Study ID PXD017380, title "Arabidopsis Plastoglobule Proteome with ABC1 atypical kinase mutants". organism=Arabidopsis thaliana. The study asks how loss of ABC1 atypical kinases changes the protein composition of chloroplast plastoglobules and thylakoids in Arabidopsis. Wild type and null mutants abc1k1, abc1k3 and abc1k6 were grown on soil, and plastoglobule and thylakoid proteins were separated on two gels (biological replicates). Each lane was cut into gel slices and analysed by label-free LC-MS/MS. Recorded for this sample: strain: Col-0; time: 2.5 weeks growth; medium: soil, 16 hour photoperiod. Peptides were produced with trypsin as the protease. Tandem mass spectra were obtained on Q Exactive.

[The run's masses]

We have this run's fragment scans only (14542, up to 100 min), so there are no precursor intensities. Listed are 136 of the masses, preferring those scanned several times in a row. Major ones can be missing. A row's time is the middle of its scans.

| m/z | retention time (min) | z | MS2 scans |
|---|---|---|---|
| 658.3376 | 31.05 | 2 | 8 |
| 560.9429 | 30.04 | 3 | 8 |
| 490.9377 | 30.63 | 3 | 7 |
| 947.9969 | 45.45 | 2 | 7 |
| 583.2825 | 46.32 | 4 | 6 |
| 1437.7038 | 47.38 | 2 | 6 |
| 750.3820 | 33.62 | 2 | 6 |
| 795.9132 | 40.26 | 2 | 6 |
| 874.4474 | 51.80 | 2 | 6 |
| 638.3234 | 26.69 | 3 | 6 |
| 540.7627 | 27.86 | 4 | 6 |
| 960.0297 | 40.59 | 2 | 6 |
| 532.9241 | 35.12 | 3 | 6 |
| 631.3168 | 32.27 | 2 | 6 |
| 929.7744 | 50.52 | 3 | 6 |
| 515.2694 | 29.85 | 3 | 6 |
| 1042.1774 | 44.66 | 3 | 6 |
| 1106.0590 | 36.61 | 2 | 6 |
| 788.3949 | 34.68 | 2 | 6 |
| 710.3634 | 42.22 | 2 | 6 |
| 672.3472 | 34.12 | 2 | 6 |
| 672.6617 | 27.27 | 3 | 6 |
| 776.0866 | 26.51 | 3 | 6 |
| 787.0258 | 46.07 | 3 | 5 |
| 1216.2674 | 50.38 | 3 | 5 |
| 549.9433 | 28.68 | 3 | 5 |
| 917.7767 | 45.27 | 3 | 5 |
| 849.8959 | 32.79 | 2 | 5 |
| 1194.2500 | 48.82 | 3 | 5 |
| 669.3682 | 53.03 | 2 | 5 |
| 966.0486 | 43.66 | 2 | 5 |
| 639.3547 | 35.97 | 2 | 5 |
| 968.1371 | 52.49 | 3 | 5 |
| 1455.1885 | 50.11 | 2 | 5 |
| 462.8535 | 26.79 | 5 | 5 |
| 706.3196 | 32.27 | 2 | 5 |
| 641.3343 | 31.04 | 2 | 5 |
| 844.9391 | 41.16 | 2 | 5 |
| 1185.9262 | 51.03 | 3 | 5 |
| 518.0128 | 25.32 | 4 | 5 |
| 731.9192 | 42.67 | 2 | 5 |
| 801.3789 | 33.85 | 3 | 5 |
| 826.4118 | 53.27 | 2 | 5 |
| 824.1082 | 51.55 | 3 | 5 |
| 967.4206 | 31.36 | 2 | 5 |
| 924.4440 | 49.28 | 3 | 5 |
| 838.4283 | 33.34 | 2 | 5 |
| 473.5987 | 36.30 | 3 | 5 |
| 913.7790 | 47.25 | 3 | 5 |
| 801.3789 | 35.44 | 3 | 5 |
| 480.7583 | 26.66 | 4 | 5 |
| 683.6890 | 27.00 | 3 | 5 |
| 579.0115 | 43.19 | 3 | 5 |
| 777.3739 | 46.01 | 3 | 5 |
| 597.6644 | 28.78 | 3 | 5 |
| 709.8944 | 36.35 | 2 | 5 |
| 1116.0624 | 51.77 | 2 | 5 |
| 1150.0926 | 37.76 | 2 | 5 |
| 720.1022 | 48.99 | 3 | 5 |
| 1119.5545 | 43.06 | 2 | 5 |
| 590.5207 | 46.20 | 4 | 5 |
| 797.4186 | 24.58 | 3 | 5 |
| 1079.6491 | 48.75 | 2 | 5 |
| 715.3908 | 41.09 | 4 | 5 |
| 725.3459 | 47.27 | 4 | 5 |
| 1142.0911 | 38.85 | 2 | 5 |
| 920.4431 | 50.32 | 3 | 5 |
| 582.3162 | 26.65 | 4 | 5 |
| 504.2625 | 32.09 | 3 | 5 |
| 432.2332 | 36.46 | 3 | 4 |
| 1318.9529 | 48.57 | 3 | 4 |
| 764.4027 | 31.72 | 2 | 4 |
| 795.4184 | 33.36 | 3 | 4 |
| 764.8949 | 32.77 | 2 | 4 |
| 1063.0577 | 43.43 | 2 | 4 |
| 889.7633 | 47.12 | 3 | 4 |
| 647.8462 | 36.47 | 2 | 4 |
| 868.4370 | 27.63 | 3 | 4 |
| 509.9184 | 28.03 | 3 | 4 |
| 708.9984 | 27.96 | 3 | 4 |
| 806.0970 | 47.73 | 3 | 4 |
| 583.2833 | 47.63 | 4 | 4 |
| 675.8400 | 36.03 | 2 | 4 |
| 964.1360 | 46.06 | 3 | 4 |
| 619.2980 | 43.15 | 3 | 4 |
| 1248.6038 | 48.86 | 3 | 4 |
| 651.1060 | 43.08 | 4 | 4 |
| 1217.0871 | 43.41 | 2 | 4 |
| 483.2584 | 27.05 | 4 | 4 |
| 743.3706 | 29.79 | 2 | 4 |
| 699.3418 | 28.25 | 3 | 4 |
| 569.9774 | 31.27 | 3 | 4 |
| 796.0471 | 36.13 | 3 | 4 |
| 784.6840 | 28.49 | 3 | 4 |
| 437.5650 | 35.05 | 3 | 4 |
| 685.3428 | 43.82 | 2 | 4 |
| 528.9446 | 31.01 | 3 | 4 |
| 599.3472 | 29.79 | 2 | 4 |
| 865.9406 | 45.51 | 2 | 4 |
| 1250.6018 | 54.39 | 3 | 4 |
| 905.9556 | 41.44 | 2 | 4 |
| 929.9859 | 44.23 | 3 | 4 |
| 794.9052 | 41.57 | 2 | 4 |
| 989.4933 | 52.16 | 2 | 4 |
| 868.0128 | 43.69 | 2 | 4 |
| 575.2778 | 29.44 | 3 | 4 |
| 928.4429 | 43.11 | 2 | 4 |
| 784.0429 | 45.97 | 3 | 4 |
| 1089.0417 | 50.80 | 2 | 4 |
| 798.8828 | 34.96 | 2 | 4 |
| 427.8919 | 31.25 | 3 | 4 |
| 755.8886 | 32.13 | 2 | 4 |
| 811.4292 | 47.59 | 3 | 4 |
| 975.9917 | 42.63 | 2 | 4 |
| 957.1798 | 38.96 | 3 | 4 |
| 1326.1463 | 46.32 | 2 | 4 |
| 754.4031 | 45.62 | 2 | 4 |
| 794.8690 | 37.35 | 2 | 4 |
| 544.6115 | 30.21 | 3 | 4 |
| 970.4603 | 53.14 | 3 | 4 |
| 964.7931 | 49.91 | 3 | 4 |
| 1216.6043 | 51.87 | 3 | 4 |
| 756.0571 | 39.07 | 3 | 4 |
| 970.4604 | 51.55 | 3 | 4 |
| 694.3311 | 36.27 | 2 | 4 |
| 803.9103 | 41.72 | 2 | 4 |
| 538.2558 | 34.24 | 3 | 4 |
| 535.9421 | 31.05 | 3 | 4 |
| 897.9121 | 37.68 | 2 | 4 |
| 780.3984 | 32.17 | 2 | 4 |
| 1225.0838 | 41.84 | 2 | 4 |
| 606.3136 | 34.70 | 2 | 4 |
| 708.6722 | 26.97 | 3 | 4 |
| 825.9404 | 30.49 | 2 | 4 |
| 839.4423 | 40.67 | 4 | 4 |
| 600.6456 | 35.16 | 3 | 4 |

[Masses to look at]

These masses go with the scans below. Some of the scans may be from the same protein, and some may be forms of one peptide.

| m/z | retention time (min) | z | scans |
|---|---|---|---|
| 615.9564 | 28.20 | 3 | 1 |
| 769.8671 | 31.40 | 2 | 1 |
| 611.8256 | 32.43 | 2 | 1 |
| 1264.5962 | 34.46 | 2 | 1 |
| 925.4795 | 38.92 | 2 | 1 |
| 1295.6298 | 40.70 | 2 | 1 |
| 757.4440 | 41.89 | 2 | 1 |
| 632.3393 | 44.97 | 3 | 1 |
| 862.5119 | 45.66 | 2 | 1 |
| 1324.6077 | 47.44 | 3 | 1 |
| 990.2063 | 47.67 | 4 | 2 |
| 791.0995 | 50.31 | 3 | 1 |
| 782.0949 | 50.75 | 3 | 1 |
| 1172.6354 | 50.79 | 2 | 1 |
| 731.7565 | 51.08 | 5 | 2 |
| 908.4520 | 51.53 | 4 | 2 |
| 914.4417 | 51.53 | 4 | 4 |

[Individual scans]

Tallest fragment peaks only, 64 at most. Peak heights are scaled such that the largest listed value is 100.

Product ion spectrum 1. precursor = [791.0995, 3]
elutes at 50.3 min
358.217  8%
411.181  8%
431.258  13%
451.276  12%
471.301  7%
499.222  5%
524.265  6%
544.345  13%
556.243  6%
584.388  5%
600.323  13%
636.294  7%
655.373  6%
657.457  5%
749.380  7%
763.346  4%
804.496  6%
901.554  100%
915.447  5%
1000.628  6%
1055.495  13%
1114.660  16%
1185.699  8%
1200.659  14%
Peak identities: 431.258 [y4]; 544.345 [y5 +I]; 804.496 [y7 +FL]; 901.554 [y8 +P]; 451.276 [y8++]; 1000.628 [y9 +V]; 1114.660 [y10 +N]; 1185.699 [y11 +A]; 655.373 [b6]; 411.181 [b4-H2O]; 524.265 [b5-H2O]; 1055.495 [b10-H2O]
Top candidate: ELDALLSDESLANVPFLILGNK
Conf.: 0.90
From: a variant or close relative of Small COPII coat GTPase SAR1A (SAR1A, O04834)

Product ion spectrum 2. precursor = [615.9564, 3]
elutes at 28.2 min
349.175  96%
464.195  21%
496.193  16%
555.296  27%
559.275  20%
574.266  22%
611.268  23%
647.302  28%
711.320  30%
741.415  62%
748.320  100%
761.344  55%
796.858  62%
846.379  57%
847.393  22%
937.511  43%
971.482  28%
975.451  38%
Peak identities: no assignments
Top candidate: unassigned

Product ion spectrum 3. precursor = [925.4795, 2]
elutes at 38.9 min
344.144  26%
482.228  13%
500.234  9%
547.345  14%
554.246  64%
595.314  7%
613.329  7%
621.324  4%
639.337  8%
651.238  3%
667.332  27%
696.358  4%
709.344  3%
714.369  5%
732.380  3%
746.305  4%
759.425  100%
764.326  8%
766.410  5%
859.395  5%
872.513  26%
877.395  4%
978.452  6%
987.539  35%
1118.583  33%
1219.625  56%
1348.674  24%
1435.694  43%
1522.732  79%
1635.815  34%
Peak identities: 547.345 [y5]; 759.425 [y7 +PD]; 872.513 [y8 +I]; 987.539 [y9 +D]; 1118.583 [y10 +M]; 1219.625 [y11 +T]; 1348.674 [y12 +E]; 1435.694 [y13 +S]; 1522.732 [y14 +S]; 1635.815 [y15 +L]; 732.380 [b7]; 978.452 [b9 +MD]; 709.344 [y13-H2O++]; 613.329 [b6-H2O]; 714.369 [b7-H2O]; 500.234 [int. PDSVT]
Top candidate: TILSSETMDIPDSVTIK
Conf.: 0.99
From: Large ribosomal subunit protein uL6z/uL6y (RPL9B, P49209)

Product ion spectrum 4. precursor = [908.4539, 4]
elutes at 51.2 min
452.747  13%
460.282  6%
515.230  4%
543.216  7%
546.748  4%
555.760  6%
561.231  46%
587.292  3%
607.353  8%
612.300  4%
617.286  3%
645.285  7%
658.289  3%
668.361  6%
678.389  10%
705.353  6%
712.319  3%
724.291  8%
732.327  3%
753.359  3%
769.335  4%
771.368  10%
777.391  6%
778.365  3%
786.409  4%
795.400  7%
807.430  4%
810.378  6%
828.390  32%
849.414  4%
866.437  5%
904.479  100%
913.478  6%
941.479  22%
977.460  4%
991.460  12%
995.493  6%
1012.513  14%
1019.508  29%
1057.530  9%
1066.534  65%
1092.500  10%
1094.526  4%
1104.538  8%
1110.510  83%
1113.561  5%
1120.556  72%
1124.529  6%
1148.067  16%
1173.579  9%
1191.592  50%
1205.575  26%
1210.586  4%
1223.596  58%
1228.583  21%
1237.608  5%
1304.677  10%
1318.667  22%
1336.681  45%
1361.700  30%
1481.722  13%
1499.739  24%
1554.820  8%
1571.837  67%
Peak identities: 460.282 [y4]; 607.353 [y5 +F]; 678.389 [y6 +A]; 807.430 [y7 +E]; 904.479 [y8 +P]; 452.747 [y8++]; 1019.508 [y9 +D]; 1120.556 [y10 +T]; 1191.592 [y11 +A]; 1304.677 [y12 +L]; 1361.700 [y13 +G]; 1571.837 [y15 +PL]; 1066.534 [y21++]; 1148.067 [y22++ +Y]; 1318.667 [y25++ +DLL]; 795.400 [b9]; 866.437 [b10 +A]; 995.493 [b11 +E]; 1110.510 [b12 +D]; 1223.596 [b13 +L]; 1336.681 [b14 +L]; 1499.739 [b15 +Y]; 1173.579 [y11-H2O]; 587.292 [y11-H2O++]; 1554.820 [y15-NH3]; 1057.530 [y21-H2O++]; 777.391 [b9-H2O]; 849.414 [b10-NH3]; 977.460 [b11-H2O]; 1092.500 [b12-H2O]; 1205.575 [b13-H2O]; 1481.722 [b15-H2O]; 561.231 [int. PGGSFD]
Top candidate: VAGNGPLGEAEDLLYPGGSFDPLGLATDPEAFAELK
Conf.: 0.99
From: Chlorophyll a-b binding protein 2, chloroplastic (LHCB1.1, P0CJ48) (or a close relative)

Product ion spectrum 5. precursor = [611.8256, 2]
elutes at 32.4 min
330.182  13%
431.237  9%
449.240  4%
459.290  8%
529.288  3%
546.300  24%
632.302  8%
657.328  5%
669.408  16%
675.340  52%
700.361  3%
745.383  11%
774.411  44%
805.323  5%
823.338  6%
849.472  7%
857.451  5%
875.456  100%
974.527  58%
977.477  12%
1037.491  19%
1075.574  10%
Peak identities: 546.300 [y5]; 675.340 [y6 +E]; 774.411 [y7 +V]; 875.456 [y8 +T]; 974.527 [y9 +V]; 1075.574 [y10 +T]; 449.240 [b4]; 657.328 [y6-H2O]; 857.451 [y8-H2O]; 529.288 [y10-H2O++]; 330.182 [b3-H2O]
Top candidate: FTVTVESGLNR
Conf.: 0.99
From: Transmembrane protein (AXX17_At3g15760, A0A178V951)

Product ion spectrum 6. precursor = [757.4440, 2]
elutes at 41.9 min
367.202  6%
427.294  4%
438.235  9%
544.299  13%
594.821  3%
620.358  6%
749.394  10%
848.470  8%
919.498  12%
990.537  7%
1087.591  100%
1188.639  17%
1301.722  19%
Peak identities: 620.358 [y5]; 749.394 [y6 +E]; 848.470 [y7 +V]; 919.498 [y8 +A]; 990.537 [y9 +A]; 1087.591 [y10 +P]; 544.299 [y10++]; 1188.639 [y11 +T]; 594.821 [y11++]; 1301.722 [y12 +L]; 427.294 [b4]
Top candidate: LVLTPAAVEFLNAR
Conf.: 0.99
From: Large ribosomal subunit protein uL4c (RPL4, O50061)

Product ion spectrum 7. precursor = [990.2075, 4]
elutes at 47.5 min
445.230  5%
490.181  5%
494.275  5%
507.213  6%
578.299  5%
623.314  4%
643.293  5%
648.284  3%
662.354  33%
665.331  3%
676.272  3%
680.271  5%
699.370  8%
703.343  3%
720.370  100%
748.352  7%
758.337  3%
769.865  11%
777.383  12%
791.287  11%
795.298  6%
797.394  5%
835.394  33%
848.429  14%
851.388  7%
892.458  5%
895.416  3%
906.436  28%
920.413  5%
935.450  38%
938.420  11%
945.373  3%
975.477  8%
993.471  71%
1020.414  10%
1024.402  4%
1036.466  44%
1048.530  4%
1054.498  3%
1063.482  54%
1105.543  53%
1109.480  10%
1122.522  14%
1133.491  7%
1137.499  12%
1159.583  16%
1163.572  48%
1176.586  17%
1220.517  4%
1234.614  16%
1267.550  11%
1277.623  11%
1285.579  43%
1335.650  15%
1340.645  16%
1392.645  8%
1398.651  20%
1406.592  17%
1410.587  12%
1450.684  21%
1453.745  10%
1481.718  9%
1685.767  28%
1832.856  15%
Peak identities: 494.275 [y4]; 623.314 [y5 +E]; 720.370 [y6 +P]; 835.394 [y7 +D]; 906.436 [y8 +A]; 993.471 [y9 +S]; 1163.572 [y11 +GL]; 1234.614 [y12 +A]; 1335.650 [y13 +T]; 1450.684 [y14 +D]; 1063.482 [y20++]; 578.299 [b5]; 665.331 [b6 +S]; 851.388 [b8 +GE]; 938.420 [b9 +S]; 1122.522 [b11 +PS]; 1285.579 [b12 +Y]; 1398.651 [b13 +L]; 1685.767 [b16 +TGE]; 1832.856 [b17 +F]; 703.343 [y6-NH3]; 920.413 [b9-H2O]; 1267.550 [b12-H2O]; 1481.718 [b14-H2O]; 676.272 [int. PGDYGW]
Top candidate: YLGPFSGESPSYLTGEFPGDYGWDTAGLSADPETFAR
Conf.: 0.90
From: Chlorophyll a-b binding protein 2, chloroplastic (LHCB1.1, P0CJ48) (or a close relative)

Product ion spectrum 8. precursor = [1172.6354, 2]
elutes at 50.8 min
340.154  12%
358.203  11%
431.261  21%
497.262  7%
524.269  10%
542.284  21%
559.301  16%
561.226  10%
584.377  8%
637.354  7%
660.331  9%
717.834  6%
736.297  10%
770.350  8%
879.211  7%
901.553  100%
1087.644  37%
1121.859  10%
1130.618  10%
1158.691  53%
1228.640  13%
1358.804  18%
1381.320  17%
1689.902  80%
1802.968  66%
Peak identities: 431.261 [y4]; 901.553 [y8]; 1087.644 [y10 +SV]; 1158.691 [y11 +A]; 1358.804 [y13 +SL]; 1689.902 [y16 +SDE]; 1802.968 [y17 +L]; 542.284 [b5]; 340.154 [b3-H2O]; 524.269 [b5-H2O]; 637.354 [b6-H2O]; 584.377 [int. PFLIL]
Top candidate: ELDALLSDESLASVPFLILGNK
Conf.: 0.90
From: Small COPII coat GTPase SAR1A (SAR1A, O04834)

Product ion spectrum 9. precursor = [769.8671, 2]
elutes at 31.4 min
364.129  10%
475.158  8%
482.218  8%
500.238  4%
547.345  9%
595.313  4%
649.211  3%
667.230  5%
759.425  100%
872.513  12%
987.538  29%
Compared with scan 3, the neutral mass is about 311.22 Da lighter. Recurring here: scan 3's y5, y7, y8 and y9. Moved by the same mass: scan 3's b9 to 667.230 (b6 here).
Peak identities: 547.345 [y5]; 759.425 [y7 +PD]; 872.513 [y8 +I]; 987.538 [y9 +D]; 667.230 [b6]; 649.211 [b6-H2O]; 500.238 [int. PDSVT]
Top candidate: SSETM(ox)DIPDSVTIK
Conf.: 0.90
From: Large ribosomal subunit protein uL6z/uL6y (RPL9B, P49209)

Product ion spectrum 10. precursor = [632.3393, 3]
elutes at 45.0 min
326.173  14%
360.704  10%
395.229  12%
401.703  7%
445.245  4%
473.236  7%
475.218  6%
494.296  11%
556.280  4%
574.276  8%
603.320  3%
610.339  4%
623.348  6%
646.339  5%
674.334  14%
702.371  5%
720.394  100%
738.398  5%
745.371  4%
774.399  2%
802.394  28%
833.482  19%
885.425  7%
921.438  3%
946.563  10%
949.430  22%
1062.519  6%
Peak identities: no assignments
Top candidate: unassigned
Seems to contain ions of: WAM(ox)LGVAGM(ox)LLPEVFTK, 3+, precursor 632.33. Ions: 395.229 [y3]; 494.296 [y4]; 674.334 [b6]; 720.394 [y6]; 745.371 [b7]; 802.394 [b8]; 833.482 [y7]; 946.563 [y8]; 949.430 [b9]

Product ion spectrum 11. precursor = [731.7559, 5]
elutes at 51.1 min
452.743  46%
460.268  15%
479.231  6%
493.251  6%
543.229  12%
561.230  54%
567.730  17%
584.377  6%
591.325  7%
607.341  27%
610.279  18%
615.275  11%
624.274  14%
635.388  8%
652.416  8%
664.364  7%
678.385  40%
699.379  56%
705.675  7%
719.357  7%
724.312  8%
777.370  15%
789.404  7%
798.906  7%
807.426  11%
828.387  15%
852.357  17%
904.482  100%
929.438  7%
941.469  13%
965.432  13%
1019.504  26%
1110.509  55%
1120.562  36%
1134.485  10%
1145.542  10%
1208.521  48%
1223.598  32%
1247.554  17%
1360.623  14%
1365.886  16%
Peak identities: 460.268 [y4]; 607.341 [y5 +F]; 678.385 [y6 +A]; 807.426 [y7 +E]; 904.482 [y8 +P]; 452.743 [y8++]; 1019.504 [y9 +D]; 1120.562 [y10 +T]; 1134.485 [b12]; 1247.554 [b13 +L]; 1360.623 [b14 +L]; 789.404 [y7-H2O]; 479.231 [b6-NH3]; 591.325 [b7-H2O]; 561.230 [int. PGGSFD]
Top candidate: VAGNGPLGEAEDLLYPGGSFDPLGLATDPEAFAELK with an aluminium ion in place of three protons (+23.958 Da) (unlocalised)
Conf.: 0.40
Not ruled out: none of these, probability 0.60
From: Chlorophyll a-b binding protein 2, chloroplastic (LHCB1.1, P0CJ48) (or a close relative), if the peptide is right

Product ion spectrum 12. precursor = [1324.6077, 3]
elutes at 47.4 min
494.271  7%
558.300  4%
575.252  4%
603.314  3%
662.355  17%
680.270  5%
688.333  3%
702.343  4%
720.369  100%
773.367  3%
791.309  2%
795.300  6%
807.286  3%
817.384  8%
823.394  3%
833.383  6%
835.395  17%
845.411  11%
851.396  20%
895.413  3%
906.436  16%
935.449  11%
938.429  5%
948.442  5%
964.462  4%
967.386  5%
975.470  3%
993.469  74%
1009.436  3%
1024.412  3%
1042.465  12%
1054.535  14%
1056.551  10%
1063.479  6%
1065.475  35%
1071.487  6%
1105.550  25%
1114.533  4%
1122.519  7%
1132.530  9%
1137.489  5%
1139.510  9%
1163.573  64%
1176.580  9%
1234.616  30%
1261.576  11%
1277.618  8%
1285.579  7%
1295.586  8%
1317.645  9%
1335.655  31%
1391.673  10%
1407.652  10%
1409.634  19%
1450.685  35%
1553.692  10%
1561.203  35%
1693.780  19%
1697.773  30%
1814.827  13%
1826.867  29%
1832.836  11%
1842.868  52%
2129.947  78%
Peak identities: 494.271 [y4]; 720.369 [y6 +PE]; 835.395 [y7 +D]; 906.436 [y8 +A]; 993.469 [y9 +S]; 1163.573 [y11 +GL]; 1234.616 [y12 +A]; 1335.655 [y13 +T]; 1450.685 [y14 +D]; 1697.773 [y16 +GW(kyn)]; 2129.947 [y20]; 1065.475 [y20++]; 1561.203 [y29++]; 851.396 [b8]; 948.442 [b9 +P]; 1132.530 [b11 +PS]; 1295.586 [b12 +Y]; 1842.868 [b17]; 817.384 [y7-H2O]; 975.470 [y9-H2O]; 1317.645 [y13-H2O]; 833.383 [b8-H2O]; 1114.533 [b11-H2O]; 680.270 [int. PGDYGW(kyn)]
Top candidate: YLGPFSGEPPSYLTGEFPGDYGW(kyn)DTAGLSADPETFAR
Conf.: 0.35
Not ruled out: none of these, probability 0.65
From: a variant or close relative of Chlorophyll a-b binding protein 2, chloroplastic (LHCB1.1, P0CJ48), if the peptide is right

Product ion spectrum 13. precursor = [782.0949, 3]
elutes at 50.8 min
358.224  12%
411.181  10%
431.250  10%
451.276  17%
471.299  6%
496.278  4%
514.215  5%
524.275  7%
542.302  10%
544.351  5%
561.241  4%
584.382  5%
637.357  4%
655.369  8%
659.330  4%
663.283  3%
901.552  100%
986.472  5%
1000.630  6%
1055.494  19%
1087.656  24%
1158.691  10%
The same neutral mass as scan 8, in a different charge state and at about the same time. Recurring here: that scan's y8, y10 and y11.
Peak identities: 544.351 [y5]; 901.552 [y8 +PFL]; 451.276 [y8++]; 1000.630 [y9 +V]; 1087.656 [y10 +S]; 1158.691 [y11 +A]; 655.369 [b6]; 986.472 [b9 +SDE]; 524.275 [b5-H2O]; 637.357 [b6-H2O]; 1055.494 [b10-H2O]; 471.299 [int. PFLI]; 584.382 [int. PFLIL]
Top candidate: ELDALLSDESLASVPFLILGNK
Conf.: 0.90
From: Small COPII coat GTPase SAR1A (SAR1A, O04834)

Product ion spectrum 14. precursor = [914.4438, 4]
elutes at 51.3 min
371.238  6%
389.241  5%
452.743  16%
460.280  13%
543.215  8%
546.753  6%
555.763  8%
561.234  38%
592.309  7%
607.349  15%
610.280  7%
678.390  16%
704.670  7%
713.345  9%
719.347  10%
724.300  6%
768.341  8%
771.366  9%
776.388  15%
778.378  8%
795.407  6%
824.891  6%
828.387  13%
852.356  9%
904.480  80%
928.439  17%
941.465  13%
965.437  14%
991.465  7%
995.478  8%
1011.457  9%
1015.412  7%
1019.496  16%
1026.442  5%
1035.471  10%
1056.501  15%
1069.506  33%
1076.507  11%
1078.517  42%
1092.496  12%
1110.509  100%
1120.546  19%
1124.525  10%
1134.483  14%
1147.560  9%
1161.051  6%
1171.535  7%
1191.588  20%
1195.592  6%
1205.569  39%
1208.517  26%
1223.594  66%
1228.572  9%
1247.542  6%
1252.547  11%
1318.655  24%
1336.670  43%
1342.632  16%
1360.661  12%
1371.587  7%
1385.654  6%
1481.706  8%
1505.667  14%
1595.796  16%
Peak identities: no assignments
Top candidate: no reliable match

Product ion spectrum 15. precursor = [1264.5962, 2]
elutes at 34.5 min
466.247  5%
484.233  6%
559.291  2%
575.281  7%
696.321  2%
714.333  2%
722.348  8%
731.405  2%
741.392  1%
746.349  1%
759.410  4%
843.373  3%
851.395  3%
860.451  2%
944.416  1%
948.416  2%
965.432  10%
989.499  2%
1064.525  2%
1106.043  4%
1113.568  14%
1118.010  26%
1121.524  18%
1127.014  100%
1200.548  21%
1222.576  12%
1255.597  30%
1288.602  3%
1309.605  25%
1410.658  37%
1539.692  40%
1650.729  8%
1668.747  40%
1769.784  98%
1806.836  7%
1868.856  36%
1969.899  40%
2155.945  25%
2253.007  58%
Peak identities: 575.281 [y5]; 722.348 [y6 +F]; 851.395 [y7 +E]; 965.432 [y8 +N]; 1121.524 [y10 +GV]; 1222.576 [y11 +T]; 1309.605 [y12 +S]; 1410.658 [y13 +T]; 1539.692 [y14 +E]; 1668.747 [y15 +E]; 1769.784 [y16 +T]; 1868.856 [y17 +V]; 1969.899 [y18 +T]; 2155.945 [y20 +GE]; 2253.007 [y21 +P]; 1127.014 [y21++]; 1200.548 [y22++ +F]; 559.291 [b5]; 759.410 [b7 +TV]; 860.451 [b8 +T]; 989.499 [b9 +E]; 1806.836 [b17]; 948.416 [y8-NH3]; 1650.729 [y15-H2O]; 1118.010 [y21-H2O++]; 741.392 [b7-H2O]; 1288.602 [b12-H2O]; 731.405 [a7]; 1255.597 [parent-H2O++]
Top candidate: KFPGETVTEETSTGVNEFGVEDR
Conf.: 0.99
From: Protein CURVATURE THYLAKOID 1D, chloroplastic (CURT1D, Q8LDD3)

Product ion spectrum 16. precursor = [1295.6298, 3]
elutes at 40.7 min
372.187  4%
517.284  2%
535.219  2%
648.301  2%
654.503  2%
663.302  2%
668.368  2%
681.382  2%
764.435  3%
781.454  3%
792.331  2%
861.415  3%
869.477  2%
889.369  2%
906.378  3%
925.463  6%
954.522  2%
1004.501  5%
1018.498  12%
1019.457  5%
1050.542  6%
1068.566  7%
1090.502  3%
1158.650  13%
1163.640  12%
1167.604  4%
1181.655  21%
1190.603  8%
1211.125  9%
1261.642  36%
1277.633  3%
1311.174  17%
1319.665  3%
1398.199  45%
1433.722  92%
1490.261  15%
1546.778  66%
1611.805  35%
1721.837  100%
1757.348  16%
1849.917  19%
Peak identities: 1004.501 [y10]; 1190.603 [y12 +SV]; 1319.665 [y13 +E]; 861.415 [y17++]; 1849.917 [y18 +K]; 925.463 [y18++]; 1167.604 [y23++]; 1211.125 [y24++ +S]; 1261.642 [y25++ +T]; 1311.174 [y26++ +V]; 1398.199 [y27++ +C(pam)]; 1433.722 [y28++ +A]; 1490.261 [y29++ +I]; 1611.805 [y31++ +EN]; 1757.348 [y34++ +AGY]; 663.302 [b6]; 792.331 [b7 +E]; 906.378 [b8 +N]; 1019.457 [b9 +I]; 1090.502 [b10 +A]; 1721.837 [b16]; 372.187 [y4-NH3]; 889.369 [b8-NH3]
Top candidate: LEEAGYENIAC(pam)VTSGLQSVKPGTFESVGSTELQNAGK
Conf.: 0.40
Not ruled out: none of these, probability 0.60
From: Rhodanese-like domain-containing protein 9, chloroplastic (STR9, O48529), if the peptide is right

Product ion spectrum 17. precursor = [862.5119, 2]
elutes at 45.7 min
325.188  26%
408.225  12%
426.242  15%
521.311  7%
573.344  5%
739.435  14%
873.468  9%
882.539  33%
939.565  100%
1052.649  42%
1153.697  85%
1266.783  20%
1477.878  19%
Peak identities: 882.539 [y8]; 939.565 [y9 +G]; 1052.649 [y10 +I]; 1153.697 [y11 +T]; 1266.783 [y12 +I]; 1477.878 [y14 +PN]; 325.188 [int. PNI]
Top candidate: FVPNITIGPLVVDALR
Conf.: 0.90
From: Ribulose-5-phosphate-3-epimerase, chloroplastic (RPE, Q9SAU2)

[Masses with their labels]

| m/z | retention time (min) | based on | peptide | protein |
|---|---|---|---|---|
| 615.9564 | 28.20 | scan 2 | not assigned | - |
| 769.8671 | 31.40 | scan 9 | SSETM(ox)DIPDSVTIK | RPL9B |
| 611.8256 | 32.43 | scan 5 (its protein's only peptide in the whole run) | FTVTVESGLNR | Transmembrane protein (A0A178V951) (rests on one peptide) |
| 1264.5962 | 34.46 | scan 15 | KFPGETVTEETSTGVNEFGVEDR | CURT1D |
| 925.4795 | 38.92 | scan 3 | TILSSETMDIPDSVTIK | RPL9B |
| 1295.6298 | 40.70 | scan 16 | LEEAGYENIAC(pam)VTSGLQSVKPGTFESVGSTELQNAGK (only a guess) | STR9, if the peptide is right |
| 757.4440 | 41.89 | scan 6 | LVLTPAAVEFLNAR | RPL4 |
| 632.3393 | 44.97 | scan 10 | not assigned | - |
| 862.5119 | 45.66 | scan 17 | FVPNITIGPLVVDALR | RPE |
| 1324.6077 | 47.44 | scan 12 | YLGPFSGEPPSYLTGEFPGDYGW(kyn)DTAGLSADPETFAR (only a guess) | a variant or close relative of LHCB1.1, if the peptide is right |
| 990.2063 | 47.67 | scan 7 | YLGPFSGESPSYLTGEFPGDYGWDTAGLSADPETFAR | LHCB1.1 (or a close relative) |
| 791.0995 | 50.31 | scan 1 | ELDALLSDESLANVPFLILGNK | a variant or close relative of SAR1A |
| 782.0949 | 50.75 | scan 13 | ELDALLSDESLASVPFLILGNK | SAR1A |
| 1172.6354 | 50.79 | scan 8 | ELDALLSDESLASVPFLILGNK | SAR1A |
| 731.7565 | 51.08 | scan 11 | VAGNGPLGEAEDLLYPGGSFDPLGLATDPEAFAELK with an aluminium ion in place of three protons (+23.958 Da) (unlocalised) (only a guess) | LHCB1.1 (or a close relative), if the peptide is right |
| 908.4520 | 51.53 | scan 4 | VAGNGPLGEAEDLLYPGGSFDPLGLATDPEAFAELK | LHCB1.1 (or a close relative) |
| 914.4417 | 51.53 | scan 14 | not assigned | - |

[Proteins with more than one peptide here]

- Scans 1, 8 and 13: 2 peptides of Small COPII coat GTPase SAR1A (SAR1A, O04834) or of its close relatives.
- Scans 3 and 9: 2 peptides of Large ribosomal subunit protein uL6z/uL6y (RPL9B, P49209). These scans cover residues 3-19 of its 194 residues.
- Scans 4 and 7: 2 peptides of Chlorophyll a-b binding protein 2, chloroplastic (LHCB1.1, P0CJ48). These scans cover residues 58-94 and 177-212 of its 267 residues. Each could also come from a close relative. Scans 11 and 12 may belong here too.